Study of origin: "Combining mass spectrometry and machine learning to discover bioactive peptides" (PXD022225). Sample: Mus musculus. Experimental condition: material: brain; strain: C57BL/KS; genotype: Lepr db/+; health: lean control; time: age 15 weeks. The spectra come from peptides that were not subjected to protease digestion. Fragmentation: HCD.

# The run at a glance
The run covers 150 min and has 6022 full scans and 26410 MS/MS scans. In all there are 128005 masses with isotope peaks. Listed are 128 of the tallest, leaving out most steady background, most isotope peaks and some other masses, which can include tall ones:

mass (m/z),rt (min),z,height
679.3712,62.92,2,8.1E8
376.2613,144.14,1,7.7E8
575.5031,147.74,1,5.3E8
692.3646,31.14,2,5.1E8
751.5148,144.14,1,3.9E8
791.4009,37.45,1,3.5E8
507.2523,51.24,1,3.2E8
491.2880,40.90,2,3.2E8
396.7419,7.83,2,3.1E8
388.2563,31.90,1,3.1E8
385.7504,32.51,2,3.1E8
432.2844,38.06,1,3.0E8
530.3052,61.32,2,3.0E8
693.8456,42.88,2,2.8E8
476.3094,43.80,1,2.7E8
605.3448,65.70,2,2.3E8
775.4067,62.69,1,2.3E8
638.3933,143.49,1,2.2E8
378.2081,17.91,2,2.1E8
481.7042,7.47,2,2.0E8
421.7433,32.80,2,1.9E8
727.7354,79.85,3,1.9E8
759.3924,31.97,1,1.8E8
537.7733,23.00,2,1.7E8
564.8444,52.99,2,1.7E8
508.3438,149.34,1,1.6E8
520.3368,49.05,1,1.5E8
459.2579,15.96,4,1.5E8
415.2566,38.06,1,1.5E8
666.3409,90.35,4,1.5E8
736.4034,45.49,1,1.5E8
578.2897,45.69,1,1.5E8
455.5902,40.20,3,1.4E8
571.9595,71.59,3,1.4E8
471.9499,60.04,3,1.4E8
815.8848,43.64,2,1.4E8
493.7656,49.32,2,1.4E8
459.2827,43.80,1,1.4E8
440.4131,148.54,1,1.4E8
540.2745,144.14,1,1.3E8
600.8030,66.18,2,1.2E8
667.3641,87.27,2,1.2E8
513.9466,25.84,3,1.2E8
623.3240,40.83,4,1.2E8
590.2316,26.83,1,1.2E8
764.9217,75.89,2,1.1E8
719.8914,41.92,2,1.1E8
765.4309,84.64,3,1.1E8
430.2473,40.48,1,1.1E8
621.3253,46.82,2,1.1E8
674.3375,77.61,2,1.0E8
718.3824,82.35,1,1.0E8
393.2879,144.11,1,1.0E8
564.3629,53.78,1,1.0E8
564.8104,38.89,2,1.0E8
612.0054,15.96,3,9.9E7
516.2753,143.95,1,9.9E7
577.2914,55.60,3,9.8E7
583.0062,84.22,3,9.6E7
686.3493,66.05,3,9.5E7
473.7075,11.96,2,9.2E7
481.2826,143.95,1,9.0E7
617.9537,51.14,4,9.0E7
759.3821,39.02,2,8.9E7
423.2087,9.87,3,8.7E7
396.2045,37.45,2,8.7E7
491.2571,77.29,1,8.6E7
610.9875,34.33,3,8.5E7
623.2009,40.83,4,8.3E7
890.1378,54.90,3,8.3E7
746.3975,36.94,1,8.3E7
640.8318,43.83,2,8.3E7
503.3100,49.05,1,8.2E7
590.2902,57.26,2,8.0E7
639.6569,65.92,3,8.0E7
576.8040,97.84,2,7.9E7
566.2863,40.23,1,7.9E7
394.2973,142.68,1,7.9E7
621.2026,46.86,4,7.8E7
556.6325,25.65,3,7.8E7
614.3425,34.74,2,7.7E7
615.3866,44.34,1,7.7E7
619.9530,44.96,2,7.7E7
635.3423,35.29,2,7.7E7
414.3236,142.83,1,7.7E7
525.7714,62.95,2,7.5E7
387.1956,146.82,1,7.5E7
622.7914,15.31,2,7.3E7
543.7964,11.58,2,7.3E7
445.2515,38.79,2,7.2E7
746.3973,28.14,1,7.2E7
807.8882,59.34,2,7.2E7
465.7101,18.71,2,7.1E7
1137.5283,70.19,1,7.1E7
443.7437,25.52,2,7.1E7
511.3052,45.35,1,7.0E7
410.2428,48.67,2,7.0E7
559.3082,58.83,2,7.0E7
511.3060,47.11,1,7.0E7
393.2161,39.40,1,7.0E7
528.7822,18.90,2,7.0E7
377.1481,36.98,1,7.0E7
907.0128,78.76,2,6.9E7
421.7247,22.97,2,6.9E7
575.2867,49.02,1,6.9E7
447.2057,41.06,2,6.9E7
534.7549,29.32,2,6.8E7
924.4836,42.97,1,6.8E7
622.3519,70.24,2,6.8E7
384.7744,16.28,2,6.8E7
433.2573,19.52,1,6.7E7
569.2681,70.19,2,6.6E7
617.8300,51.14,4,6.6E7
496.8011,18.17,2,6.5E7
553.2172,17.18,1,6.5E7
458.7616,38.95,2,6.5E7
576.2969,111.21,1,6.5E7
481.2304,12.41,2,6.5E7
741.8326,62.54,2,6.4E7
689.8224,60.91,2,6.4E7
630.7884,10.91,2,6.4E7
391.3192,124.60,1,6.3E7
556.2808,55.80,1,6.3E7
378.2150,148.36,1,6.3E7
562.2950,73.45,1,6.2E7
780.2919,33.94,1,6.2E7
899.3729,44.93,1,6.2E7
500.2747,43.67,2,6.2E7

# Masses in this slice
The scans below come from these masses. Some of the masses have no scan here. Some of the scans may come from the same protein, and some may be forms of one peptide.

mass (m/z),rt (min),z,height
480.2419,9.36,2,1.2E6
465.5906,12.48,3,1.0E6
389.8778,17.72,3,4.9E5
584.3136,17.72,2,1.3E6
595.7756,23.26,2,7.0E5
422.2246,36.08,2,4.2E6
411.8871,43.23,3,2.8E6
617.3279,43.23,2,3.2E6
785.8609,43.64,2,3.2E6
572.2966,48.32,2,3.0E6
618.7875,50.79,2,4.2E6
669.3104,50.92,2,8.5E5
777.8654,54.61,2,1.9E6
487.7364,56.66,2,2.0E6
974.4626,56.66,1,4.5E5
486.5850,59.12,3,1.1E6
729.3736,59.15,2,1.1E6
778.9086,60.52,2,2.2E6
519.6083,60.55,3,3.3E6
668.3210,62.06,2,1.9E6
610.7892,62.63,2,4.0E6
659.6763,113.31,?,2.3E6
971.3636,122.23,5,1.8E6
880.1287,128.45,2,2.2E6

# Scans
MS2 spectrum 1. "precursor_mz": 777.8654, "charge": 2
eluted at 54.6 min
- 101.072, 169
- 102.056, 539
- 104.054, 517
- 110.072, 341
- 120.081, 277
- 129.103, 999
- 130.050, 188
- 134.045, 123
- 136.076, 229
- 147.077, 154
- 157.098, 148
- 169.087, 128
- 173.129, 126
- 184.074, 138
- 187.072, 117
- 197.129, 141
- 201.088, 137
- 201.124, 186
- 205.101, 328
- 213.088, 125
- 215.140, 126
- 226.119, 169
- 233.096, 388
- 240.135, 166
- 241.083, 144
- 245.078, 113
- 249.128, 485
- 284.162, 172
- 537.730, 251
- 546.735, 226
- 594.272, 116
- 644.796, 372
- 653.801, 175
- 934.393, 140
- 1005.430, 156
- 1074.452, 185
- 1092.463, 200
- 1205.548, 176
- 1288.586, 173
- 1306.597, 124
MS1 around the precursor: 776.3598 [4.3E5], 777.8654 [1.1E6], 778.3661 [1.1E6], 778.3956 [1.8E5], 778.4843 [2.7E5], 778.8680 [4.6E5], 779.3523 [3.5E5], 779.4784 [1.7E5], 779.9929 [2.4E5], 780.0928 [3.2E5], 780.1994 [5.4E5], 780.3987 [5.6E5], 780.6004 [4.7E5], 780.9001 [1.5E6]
Proposed peptide: PTHPDDVGDASLTMV
Conf.: 0.90
Other candidates: none
From: Versican core protein (Vcan, Q62059)
Marked peaks: 104.054 immonium M, 110.072 immonium H, 249.128 y2, 537.730 b11-H2O++, 546.735 b11++, 594.272 b12-H2O++, 644.796 b13-H2O++, 653.801 b13++, 934.393 b9, 1005.430 b10, 1074.452 b11-H2O, 1092.463 b11, 1205.548 b12, 1288.586 b13-H2O, 1306.597 b13

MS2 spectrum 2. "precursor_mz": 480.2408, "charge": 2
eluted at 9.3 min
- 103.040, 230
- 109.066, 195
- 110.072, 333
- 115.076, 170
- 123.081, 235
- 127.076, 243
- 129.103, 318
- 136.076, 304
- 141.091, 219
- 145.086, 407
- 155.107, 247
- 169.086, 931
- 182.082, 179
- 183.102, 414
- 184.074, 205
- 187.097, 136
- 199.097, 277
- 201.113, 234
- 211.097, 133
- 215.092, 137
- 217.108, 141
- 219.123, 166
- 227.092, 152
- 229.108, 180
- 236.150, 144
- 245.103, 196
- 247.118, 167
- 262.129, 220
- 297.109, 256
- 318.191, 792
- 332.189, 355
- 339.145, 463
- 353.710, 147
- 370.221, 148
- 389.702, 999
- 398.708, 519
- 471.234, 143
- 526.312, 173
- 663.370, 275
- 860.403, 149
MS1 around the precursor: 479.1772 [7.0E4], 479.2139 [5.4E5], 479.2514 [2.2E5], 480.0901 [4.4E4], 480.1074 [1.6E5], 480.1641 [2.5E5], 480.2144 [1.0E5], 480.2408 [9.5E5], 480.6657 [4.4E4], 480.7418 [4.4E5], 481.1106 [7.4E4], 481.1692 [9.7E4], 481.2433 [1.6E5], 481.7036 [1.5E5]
Proposed peptide: VNRVGHDY
Conf.: 0.99
Other candidates: none
From: Versican core protein (Vcan, Q62059)
Marked peaks: 110.072 immonium H, 136.076 immonium Y, 182.082 y1, 297.109 y2, 332.189 b6++, 370.221 b3, 389.702 b7++, 471.234 precursor-H2O++, 526.312 b5, 663.370 b6, 860.403 y7

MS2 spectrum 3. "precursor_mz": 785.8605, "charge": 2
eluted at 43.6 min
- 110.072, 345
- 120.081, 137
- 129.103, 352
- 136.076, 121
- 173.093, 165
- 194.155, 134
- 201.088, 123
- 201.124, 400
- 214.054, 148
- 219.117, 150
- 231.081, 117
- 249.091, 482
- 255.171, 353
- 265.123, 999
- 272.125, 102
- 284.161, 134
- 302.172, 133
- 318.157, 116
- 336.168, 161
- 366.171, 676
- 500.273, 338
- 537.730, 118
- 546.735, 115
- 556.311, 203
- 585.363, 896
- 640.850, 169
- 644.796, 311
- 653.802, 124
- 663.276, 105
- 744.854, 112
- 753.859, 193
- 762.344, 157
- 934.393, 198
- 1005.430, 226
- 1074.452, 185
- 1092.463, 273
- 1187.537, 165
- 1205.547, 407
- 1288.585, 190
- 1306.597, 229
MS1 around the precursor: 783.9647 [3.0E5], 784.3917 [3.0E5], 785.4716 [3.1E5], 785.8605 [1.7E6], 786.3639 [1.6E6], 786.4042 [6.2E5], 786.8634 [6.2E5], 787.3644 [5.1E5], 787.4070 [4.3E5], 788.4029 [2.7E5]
Against scan 1, this peptide measures about 15.99 Da heavier. The peaks in common include scan 1's b9, b10, b11, b11++, b12, b13 and b13++. Shifted by that mass: that scan's y2 to 265.123.
Proposed peptide: PTHPDDVGDASLTM(+15.99)V
Conf.: 0.99
Other candidates: none
From: Versican core protein (Vcan, Q62059)
Marked peaks: 110.072 immonium H, 201.124 y2-CH4SO, 231.081 internal-TM(+15.99)-H2O, 249.091 internal-TM(+15.99), 265.123 y2, 272.125 internal-DVG, 302.172 y3-CH4SO, 318.157 b3-H2O, 336.168 b3, 366.171 y3, 537.730 b11-H2O++, 546.735 b11++, 644.796 b13-H2O++, 653.802 b13++, 663.276 b6, 753.859 precursor-CH4SO++, 762.344 b7, 934.393 b9, 1005.430 b10, 1074.452 b11-H2O, 1092.463 b11, 1187.537 b12-H2O, 1205.547 b12, 1288.585 b13-H2O, 1306.597 b13

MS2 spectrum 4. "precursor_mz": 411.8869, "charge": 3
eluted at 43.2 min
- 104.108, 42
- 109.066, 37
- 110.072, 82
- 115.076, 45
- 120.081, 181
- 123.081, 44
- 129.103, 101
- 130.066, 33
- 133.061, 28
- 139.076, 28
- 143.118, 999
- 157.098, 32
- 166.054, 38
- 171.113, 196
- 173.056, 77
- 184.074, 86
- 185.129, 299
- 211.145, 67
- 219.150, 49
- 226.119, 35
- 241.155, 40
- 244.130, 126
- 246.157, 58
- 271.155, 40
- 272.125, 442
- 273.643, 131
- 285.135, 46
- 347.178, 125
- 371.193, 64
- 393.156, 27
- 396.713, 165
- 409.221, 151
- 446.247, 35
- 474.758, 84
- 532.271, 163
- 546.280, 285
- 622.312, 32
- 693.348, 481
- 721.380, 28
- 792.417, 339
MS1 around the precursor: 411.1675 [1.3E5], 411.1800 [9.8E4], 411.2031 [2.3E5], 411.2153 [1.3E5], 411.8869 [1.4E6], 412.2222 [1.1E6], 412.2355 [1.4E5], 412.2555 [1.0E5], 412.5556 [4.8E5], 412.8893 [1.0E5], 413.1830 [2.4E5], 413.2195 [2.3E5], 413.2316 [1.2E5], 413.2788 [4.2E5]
Proposed peptide: AVDGVVFHYRA
Conf.: 0.99
Other candidates: none
From: Versican core protein (Vcan, Q62059)
Marked peaks: 110.072 immonium H, 120.081 immonium F, 129.103 internal-GV-CO, 143.118 a2, 157.098 internal-GV, 171.113 b2, 173.056 internal-DG, 246.157 y2, 272.125 internal-VDG, 273.643 y4++, 285.135 internal-FH, 347.178 y5++, 371.193 internal-VDGV, 396.713 y6++, 409.221 y3, 446.247 y7++, 474.758 y8++, 532.271 y9++, 546.280 y4, 693.348 y5, 792.417 y6

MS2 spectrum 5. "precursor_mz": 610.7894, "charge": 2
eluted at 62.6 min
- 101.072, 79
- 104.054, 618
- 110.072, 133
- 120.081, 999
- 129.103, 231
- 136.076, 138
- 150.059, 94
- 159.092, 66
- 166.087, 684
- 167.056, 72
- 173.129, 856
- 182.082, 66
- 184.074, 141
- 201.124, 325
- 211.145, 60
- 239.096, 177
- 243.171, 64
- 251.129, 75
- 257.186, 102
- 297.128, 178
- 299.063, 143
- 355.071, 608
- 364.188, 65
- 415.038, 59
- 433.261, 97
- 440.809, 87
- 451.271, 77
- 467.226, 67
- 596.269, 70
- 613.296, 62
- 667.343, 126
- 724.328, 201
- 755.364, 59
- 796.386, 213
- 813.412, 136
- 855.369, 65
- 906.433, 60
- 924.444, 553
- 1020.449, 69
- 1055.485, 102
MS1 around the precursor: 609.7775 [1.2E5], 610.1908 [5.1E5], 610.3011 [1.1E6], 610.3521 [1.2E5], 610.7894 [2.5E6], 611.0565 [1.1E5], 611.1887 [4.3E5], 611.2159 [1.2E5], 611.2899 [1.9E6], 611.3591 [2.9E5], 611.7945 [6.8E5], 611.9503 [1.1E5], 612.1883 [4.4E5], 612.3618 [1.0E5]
Proposed peptide: SILSHEEQMF
Conf.: 0.99
Other candidates: none
From: Versican core protein (Vcan, Q62059)
Marked peaks: 101.072 immonium Q, 104.054 immonium M, 110.072 immonium H, 120.081 immonium F, 166.087 y1, 173.129 a2, 201.124 b2, 297.128 y2, 451.271 internal-ILSH, 467.226 internal-LSHE, 667.343 b6, 796.386 b7, 906.433 b8-H2O, 924.444 b8, 1020.449 y8, 1055.485 b9

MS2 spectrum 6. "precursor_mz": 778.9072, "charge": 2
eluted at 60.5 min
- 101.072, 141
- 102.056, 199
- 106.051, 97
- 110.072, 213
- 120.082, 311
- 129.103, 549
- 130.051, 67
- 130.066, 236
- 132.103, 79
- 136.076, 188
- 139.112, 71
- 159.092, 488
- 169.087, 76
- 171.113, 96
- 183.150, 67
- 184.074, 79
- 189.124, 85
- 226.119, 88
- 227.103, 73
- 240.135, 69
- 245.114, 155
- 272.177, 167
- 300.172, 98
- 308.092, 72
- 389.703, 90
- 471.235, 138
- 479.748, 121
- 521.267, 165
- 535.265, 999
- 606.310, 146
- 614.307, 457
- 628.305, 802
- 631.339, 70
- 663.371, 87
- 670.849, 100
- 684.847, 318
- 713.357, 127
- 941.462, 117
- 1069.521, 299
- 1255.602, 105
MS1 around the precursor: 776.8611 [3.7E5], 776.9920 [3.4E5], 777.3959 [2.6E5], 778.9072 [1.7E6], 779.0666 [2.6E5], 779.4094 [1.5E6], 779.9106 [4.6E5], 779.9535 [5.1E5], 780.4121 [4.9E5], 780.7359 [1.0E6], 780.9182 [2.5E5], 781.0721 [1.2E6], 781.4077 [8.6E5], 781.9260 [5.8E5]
Proposed peptide: VNRVGHDYQWIGL
Conf.: 0.99
Other candidates: none
From: Versican core protein (Vcan, Q62059)
Marked peaks: 101.072 immonium Q, 110.072 immonium H, 132.103 y1, 136.076 immonium Y, 159.092 immonium W, 171.113 y2-H2O, 189.124 y2, 272.177 internal-WI-CO, 300.172 internal-WI, 389.703 b7++, 471.235 b8++, 535.265 b9++, 628.305 b10++, 663.371 b6, 684.847 b11++, 713.357 b12++, 941.462 b8, 1069.521 b9, 1255.602 b10

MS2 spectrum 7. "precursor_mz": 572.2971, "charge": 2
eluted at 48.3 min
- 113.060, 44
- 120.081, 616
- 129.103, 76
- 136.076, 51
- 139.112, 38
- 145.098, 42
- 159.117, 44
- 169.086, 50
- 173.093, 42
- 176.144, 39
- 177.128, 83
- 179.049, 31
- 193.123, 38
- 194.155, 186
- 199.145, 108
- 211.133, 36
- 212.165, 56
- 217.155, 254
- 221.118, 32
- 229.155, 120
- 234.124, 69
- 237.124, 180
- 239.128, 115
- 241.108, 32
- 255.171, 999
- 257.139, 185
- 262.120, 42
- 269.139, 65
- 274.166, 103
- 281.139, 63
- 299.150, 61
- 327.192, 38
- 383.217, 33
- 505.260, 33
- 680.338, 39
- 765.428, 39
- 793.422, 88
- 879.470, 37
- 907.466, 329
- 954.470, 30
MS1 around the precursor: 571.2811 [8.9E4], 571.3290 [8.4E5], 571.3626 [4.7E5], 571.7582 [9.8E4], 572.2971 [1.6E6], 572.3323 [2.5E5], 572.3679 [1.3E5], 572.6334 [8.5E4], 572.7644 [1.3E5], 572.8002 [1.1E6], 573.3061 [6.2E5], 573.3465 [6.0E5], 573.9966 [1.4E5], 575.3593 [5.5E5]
Proposed peptide: ATSRYTLNFA
Conf.: 0.85
Other candidates: none
From: Versican core protein (Vcan, Q62059)
Marked peaks: 120.081 immonium F, 136.076 immonium Y, 145.098 a2, 173.093 b2, 237.124 y2, 680.338 b6, 765.428 a7, 793.422 b7, 879.470 a8, 907.466 b8, 954.470 y8-NH3

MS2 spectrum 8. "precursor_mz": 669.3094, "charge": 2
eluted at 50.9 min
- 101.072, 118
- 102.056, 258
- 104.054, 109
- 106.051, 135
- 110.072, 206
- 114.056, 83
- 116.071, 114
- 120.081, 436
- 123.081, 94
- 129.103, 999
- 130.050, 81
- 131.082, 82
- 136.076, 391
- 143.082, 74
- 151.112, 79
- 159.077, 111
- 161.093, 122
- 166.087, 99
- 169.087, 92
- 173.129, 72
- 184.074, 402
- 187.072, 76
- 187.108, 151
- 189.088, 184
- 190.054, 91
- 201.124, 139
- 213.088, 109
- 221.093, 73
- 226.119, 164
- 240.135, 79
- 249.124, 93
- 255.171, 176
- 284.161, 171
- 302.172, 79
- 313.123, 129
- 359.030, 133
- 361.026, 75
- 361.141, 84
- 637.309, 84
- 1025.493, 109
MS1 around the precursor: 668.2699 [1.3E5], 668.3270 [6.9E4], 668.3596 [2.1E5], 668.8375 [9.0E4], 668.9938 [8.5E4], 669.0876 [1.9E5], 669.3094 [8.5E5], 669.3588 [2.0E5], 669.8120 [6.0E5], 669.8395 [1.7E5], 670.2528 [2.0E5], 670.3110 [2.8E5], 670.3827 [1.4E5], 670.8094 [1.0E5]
Proposed peptide: TSILSHEEQM(+15.99)F
Conf.: 0.90
Other candidates: none
From: Versican core protein (Vcan, Q62059)
Marked peaks: 101.072 immonium Q, 102.056 immonium E, 104.054 immonium M, 110.072 immonium H, 120.081 immonium F, 161.093 a2, 166.087 y1, 189.088 b2, 249.124 y2-CH4SO, 284.161 b3-H2O, 302.172 b3, 313.123 y2, 637.309 precursor-CH4SO++, 1025.493 b9

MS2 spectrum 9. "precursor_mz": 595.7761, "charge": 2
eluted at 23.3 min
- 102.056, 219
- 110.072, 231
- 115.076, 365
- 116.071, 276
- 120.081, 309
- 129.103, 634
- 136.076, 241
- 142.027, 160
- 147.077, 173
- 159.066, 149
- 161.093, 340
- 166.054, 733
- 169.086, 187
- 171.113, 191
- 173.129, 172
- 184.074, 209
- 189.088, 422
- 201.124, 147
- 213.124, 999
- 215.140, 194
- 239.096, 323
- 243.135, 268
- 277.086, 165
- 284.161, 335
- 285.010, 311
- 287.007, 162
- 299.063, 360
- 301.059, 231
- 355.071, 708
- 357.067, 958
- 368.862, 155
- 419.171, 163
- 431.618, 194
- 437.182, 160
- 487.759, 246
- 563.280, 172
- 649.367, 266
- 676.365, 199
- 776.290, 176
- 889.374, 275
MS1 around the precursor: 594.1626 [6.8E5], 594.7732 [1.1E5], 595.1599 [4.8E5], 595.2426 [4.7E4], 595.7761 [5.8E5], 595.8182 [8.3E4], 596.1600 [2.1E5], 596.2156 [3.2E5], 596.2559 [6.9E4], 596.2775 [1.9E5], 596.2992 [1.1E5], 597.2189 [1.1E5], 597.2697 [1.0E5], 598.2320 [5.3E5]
Proposed peptide: TSILSHEEQM(+15.99)
Conf.: 0.90
Other candidates: none
From: Versican core protein (Vcan, Q62059)
Marked peaks: 102.056 immonium E, 110.072 immonium H, 161.093 a2, 166.054 y1, 189.088 b2, 277.086 y2-NH3, 284.161 b3-H2O, 776.290 y6, 889.374 y7

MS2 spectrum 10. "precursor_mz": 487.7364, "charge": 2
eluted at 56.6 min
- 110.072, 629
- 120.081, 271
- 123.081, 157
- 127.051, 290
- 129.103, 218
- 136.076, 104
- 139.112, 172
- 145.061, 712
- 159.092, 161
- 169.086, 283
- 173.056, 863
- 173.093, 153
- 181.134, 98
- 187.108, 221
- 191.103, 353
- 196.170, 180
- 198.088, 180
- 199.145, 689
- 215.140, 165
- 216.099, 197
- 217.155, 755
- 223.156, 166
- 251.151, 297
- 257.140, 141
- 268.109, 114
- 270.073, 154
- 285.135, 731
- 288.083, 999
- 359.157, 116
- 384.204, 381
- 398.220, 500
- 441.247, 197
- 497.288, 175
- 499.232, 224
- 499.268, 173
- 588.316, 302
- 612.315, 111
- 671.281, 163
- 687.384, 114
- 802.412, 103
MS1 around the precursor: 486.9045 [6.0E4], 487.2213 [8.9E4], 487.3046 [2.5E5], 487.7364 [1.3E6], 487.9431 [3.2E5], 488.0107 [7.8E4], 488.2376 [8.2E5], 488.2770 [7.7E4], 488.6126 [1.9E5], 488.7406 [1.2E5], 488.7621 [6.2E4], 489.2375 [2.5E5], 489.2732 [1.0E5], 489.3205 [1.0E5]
Proposed peptide: DGDVFHITA
Conf.: 0.99
Other candidates: none
From: Versican core protein (Vcan, Q62059)
Marked peaks: 110.072 immonium H, 120.081 immonium F, 145.061 a2, 173.056 b2, 173.093 y2-H2O, 191.103 y2, 215.140 internal-IT, 223.156 internal-HI-CO, 251.151 internal-HI, 257.140 internal-FH-CO, 270.073 b3-H2O, 285.135 internal-FH, 288.083 b3, 384.204 internal-VFH, 398.220 internal-FHI, 441.247 y4, 497.288 internal-VFHI, 499.232 internal-DVFH, 499.268 internal-FHIT, 588.316 y5, 671.281 b6, 687.384 y6, 802.412 y7

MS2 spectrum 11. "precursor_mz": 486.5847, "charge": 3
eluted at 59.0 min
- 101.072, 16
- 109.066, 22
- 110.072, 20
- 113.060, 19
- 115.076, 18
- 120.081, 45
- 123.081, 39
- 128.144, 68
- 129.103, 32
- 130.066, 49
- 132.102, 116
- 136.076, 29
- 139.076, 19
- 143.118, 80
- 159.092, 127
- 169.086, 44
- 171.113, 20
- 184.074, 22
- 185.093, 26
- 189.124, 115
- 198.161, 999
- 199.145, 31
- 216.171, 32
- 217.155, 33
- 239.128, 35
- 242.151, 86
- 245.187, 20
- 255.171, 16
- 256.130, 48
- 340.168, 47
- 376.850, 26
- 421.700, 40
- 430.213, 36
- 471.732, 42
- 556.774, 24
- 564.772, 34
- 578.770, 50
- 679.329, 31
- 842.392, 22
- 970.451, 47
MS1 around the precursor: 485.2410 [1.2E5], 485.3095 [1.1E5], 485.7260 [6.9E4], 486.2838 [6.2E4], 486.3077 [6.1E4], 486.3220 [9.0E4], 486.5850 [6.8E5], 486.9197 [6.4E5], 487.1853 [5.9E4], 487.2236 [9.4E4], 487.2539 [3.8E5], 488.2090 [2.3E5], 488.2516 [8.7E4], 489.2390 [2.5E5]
Against scan 6, the neutral mass is about 99.07 Da lighter. Recurring here: that scan's y1 and y2. Shifted by that mass, divided by the ion's charge: that scan's b7++ to 340.168 (b6++ here), b8 to 842.392 (b7 here), b8++ to 421.700 (b7++ here), b9 to 970.451 (b8 here), b10++ to 578.770 (b9++ here).
Proposed peptide: NRVGHDYQWIGL
Conf.: 0.99
Other candidates: none
From: Versican core protein (Vcan, Q62059)
Marked peaks: 101.072 immonium Q, 110.072 immonium H, 132.102 y1, 136.076 immonium Y, 159.092 immonium W, 171.113 y2-H2O, 189.124 y2, 340.168 b6++, 421.700 b7++, 578.770 b9++, 679.329 b6, 842.392 b7, 970.451 b8

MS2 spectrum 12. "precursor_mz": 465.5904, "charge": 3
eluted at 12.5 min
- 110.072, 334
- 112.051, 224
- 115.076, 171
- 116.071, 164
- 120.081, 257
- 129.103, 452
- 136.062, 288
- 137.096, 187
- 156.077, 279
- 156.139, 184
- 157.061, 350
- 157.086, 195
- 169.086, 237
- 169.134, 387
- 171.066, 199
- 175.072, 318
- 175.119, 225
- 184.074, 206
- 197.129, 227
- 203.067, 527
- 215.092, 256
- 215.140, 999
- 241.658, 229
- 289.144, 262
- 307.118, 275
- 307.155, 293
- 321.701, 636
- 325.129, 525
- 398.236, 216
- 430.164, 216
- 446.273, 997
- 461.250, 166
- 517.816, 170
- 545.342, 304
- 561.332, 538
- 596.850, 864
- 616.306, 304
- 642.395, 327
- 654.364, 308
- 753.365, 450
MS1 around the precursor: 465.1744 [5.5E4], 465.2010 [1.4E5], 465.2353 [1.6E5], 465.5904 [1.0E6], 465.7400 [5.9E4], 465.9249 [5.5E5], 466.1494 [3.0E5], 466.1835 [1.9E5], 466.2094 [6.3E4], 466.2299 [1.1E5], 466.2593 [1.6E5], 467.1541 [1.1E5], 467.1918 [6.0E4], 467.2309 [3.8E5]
Proposed peptide: SDASVRHPVTVAR
Conf.: 0.99
Other candidates: none
From: Versican core protein (Vcan, Q62059)
Marked peaks: 110.072 immonium H, 169.134 internal-PV-CO, 175.072 a2, 175.119 y1, 197.129 internal-PV, 203.067 b2, 321.701 y6++, 398.236 y11+++, 446.273 y4, 517.816 y9++, 545.342 y5, 561.332 y10++, 596.850 y11++, 616.306 b6, 642.395 y6, 654.364 y12++, 753.365 b7

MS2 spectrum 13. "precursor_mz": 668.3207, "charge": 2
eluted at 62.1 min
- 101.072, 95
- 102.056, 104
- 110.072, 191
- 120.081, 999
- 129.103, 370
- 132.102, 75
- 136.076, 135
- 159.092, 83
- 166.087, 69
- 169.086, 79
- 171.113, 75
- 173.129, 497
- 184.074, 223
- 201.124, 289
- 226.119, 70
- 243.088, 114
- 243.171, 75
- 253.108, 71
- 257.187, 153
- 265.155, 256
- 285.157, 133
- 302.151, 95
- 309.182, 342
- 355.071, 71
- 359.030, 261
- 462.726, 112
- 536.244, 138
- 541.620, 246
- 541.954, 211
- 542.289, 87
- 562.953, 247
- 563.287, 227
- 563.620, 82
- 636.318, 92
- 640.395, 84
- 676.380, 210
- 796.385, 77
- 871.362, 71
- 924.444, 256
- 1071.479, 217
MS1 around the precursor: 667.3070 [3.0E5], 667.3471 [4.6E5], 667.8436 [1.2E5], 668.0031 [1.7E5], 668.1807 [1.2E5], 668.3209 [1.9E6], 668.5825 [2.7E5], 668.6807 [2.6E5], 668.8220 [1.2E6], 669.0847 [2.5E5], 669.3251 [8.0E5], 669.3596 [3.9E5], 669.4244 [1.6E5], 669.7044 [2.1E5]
Against scan 5, the neutral mass is about 115.06 Da heavier. Shared peaks include that scan's b2, b7 and b8.
Proposed peptide: SILSHEEQM(+15.99)FV
Conf.: 0.90
Other candidates: none
From: Versican core protein (Vcan, Q62059)
Marked peaks: 101.072 immonium Q, 102.056 immonium E, 110.072 immonium H, 120.081 immonium F, 173.129 a2, 201.124 b2, 265.155 y2, 462.726 b8++, 536.244 b9++, 636.318 precursor-CH4SO++, 796.385 b7, 924.444 b8, 1071.479 b9

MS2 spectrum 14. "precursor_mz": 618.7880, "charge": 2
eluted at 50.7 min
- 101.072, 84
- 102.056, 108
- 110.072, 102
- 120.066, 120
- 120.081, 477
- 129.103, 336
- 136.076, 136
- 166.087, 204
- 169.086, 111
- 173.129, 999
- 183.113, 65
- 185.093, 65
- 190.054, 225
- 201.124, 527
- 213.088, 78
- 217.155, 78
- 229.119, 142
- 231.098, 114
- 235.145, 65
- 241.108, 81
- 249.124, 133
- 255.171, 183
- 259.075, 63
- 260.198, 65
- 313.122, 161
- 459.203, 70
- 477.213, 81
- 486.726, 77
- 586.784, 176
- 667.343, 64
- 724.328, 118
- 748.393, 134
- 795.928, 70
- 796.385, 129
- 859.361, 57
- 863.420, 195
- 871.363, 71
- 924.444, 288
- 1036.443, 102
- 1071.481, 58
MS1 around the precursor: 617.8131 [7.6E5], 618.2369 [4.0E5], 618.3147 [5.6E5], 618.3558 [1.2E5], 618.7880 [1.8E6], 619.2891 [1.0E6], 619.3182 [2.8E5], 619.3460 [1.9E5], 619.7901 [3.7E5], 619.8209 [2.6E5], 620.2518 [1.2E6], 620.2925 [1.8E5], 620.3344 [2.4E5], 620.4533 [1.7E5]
Compared with scan 5, this peptide measures about 16.00 Da heavier. Recurring here: that scan's b2, b6, b7, b8 and y1. Moved by the same mass: that scan's b9 to 1071.481, y2 to 313.122, y8 to 1036.443.
Proposed peptide: SILSHEEQM(+15.99)F
Conf.: 0.99
Other candidates: none
From: Versican core protein (Vcan, Q62059)
Marked peaks: 101.072 immonium Q, 102.056 immonium E, 110.072 immonium H, 120.081 immonium F, 166.087 y1, 173.129 a2, 183.113 b2-H2O, 201.124 b2, 249.124 y2-CH4SO, 313.122 y2, 586.784 precursor-CH4SO++, 667.343 b6, 796.385 b7, 859.361 y7-CH4SO, 924.444 b8, 1036.443 y8, 1071.481 b9

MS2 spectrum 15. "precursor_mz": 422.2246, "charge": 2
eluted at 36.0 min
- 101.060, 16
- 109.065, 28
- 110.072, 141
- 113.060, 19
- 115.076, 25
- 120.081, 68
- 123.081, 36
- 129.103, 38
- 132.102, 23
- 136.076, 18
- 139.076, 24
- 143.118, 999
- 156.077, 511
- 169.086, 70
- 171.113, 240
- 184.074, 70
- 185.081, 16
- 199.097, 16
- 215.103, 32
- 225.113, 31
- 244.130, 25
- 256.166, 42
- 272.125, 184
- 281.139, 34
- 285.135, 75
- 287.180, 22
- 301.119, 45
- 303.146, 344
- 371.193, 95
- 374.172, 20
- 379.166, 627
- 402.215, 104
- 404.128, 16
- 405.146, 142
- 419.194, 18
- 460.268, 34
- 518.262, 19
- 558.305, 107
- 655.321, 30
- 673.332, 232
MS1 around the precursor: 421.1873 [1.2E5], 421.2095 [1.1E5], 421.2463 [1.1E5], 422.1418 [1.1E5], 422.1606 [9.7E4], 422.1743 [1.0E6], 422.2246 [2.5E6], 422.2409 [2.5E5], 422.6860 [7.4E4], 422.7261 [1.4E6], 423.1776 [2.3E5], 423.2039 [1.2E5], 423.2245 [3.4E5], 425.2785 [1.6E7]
Compared with scan 4, the neutral mass is about 390.20 Da lighter. Shared peaks include that scan's b2. Moved by the same mass: scan 4's y4 to 156.077 (y1 here), y5 to 303.146 (y2 here), y6 to 402.215 (y3 here).
Proposed peptide: AVDGVVFH
Conf.: 0.99
Other candidates: none
From: Versican core protein (Vcan, Q62059)
Marked peaks: 110.072 immonium H, 120.081 immonium F, 143.118 a2, 156.077 y1, 171.113 b2, 215.103 internal-VD, 256.166 internal-GVV, 272.125 internal-VDG, 285.135 y2-H2O, 303.146 y2, 371.193 internal-VDGV, 402.215 y3, 558.305 y5, 655.321 y6-H2O, 673.332 y6

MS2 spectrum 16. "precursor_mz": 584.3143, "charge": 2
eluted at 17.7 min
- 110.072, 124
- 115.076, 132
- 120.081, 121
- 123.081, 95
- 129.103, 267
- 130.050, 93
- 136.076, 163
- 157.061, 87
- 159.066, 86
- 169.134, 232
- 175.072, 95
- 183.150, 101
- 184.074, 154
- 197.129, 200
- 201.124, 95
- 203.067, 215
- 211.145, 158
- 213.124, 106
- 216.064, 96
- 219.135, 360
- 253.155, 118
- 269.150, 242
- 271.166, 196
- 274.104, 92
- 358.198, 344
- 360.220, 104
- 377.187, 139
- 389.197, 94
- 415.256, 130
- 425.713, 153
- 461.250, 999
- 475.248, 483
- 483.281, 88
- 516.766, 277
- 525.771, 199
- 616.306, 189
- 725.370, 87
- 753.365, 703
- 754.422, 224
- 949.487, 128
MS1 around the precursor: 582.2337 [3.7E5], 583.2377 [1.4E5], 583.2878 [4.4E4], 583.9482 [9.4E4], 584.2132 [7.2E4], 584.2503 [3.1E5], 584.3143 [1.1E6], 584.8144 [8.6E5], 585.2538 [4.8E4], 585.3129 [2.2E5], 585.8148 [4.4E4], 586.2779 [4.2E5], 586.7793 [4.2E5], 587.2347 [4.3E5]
Against scan 12, the neutral mass is about 227.14 Da lighter. Shared peaks include that scan's b2, b6 and b7. Shifted by that mass, divided by the ion's charge: that scan's y4 to 219.135 (y2 here), y6 to 415.256 (y4 here), y11++ to 483.281 (y9++ here).
Proposed peptide: SDASVRHPVTV
Conf.: 0.99
Other candidates: none
From: Versican core protein (Vcan, Q62059)
Marked peaks: 110.072 immonium H, 169.134 internal-PV-CO, 175.072 a2, 197.129 internal-PV, 201.124 y2-H2O, 203.067 b2, 219.135 y2, 274.104 b3, 377.187 b7++, 415.256 y4, 425.713 b8++, 475.248 b9++, 483.281 y9++, 516.766 b10-H2O++, 525.771 b10++, 616.306 b6, 725.370 a7, 753.365 b7, 949.487 b9

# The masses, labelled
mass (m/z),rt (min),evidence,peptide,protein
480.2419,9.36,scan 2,VNRVGHDY,Vcan
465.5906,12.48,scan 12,SDASVRHPVTVAR,Vcan
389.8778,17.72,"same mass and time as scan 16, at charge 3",SDASVRHPVTV,Vcan
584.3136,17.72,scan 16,SDASVRHPVTV,Vcan
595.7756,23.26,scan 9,TSILSHEEQM(+15.99),Vcan
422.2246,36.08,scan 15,AVDGVVFH,Vcan
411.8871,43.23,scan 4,AVDGVVFHYRA,Vcan
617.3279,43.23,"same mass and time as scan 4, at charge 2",AVDGVVFHYRA,Vcan
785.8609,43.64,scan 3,PTHPDDVGDASLTM(+15.99)V,Vcan
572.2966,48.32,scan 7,ATSRYTLNFA,Vcan
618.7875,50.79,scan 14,SILSHEEQM(+15.99)F,Vcan
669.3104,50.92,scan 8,TSILSHEEQM(+15.99)F,Vcan
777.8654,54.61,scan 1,PTHPDDVGDASLTMV,Vcan
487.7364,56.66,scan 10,DGDVFHITA,Vcan
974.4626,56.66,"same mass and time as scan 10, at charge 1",DGDVFHITA,Vcan
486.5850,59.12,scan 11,NRVGHDYQWIGL,Vcan
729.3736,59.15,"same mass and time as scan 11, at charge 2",NRVGHDYQWIGL,Vcan
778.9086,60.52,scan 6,VNRVGHDYQWIGL,Vcan
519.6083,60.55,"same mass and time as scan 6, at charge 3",VNRVGHDYQWIGL,Vcan
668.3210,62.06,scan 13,SILSHEEQM(+15.99)FV,Vcan
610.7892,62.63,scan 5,SILSHEEQMF,Vcan
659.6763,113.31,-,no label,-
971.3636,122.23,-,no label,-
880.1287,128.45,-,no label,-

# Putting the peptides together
- Scans 1, 2, 3, 4, 5, 6, 7, 8, 9, 10, 11, 12, 13, 14, 15 and 16: 14 peptides of Versican core protein (Vcan, Q62059). These scans cover residues 104-118, 146-166, 249-257, 300-312 and 3167-3190 of its 3357 residues.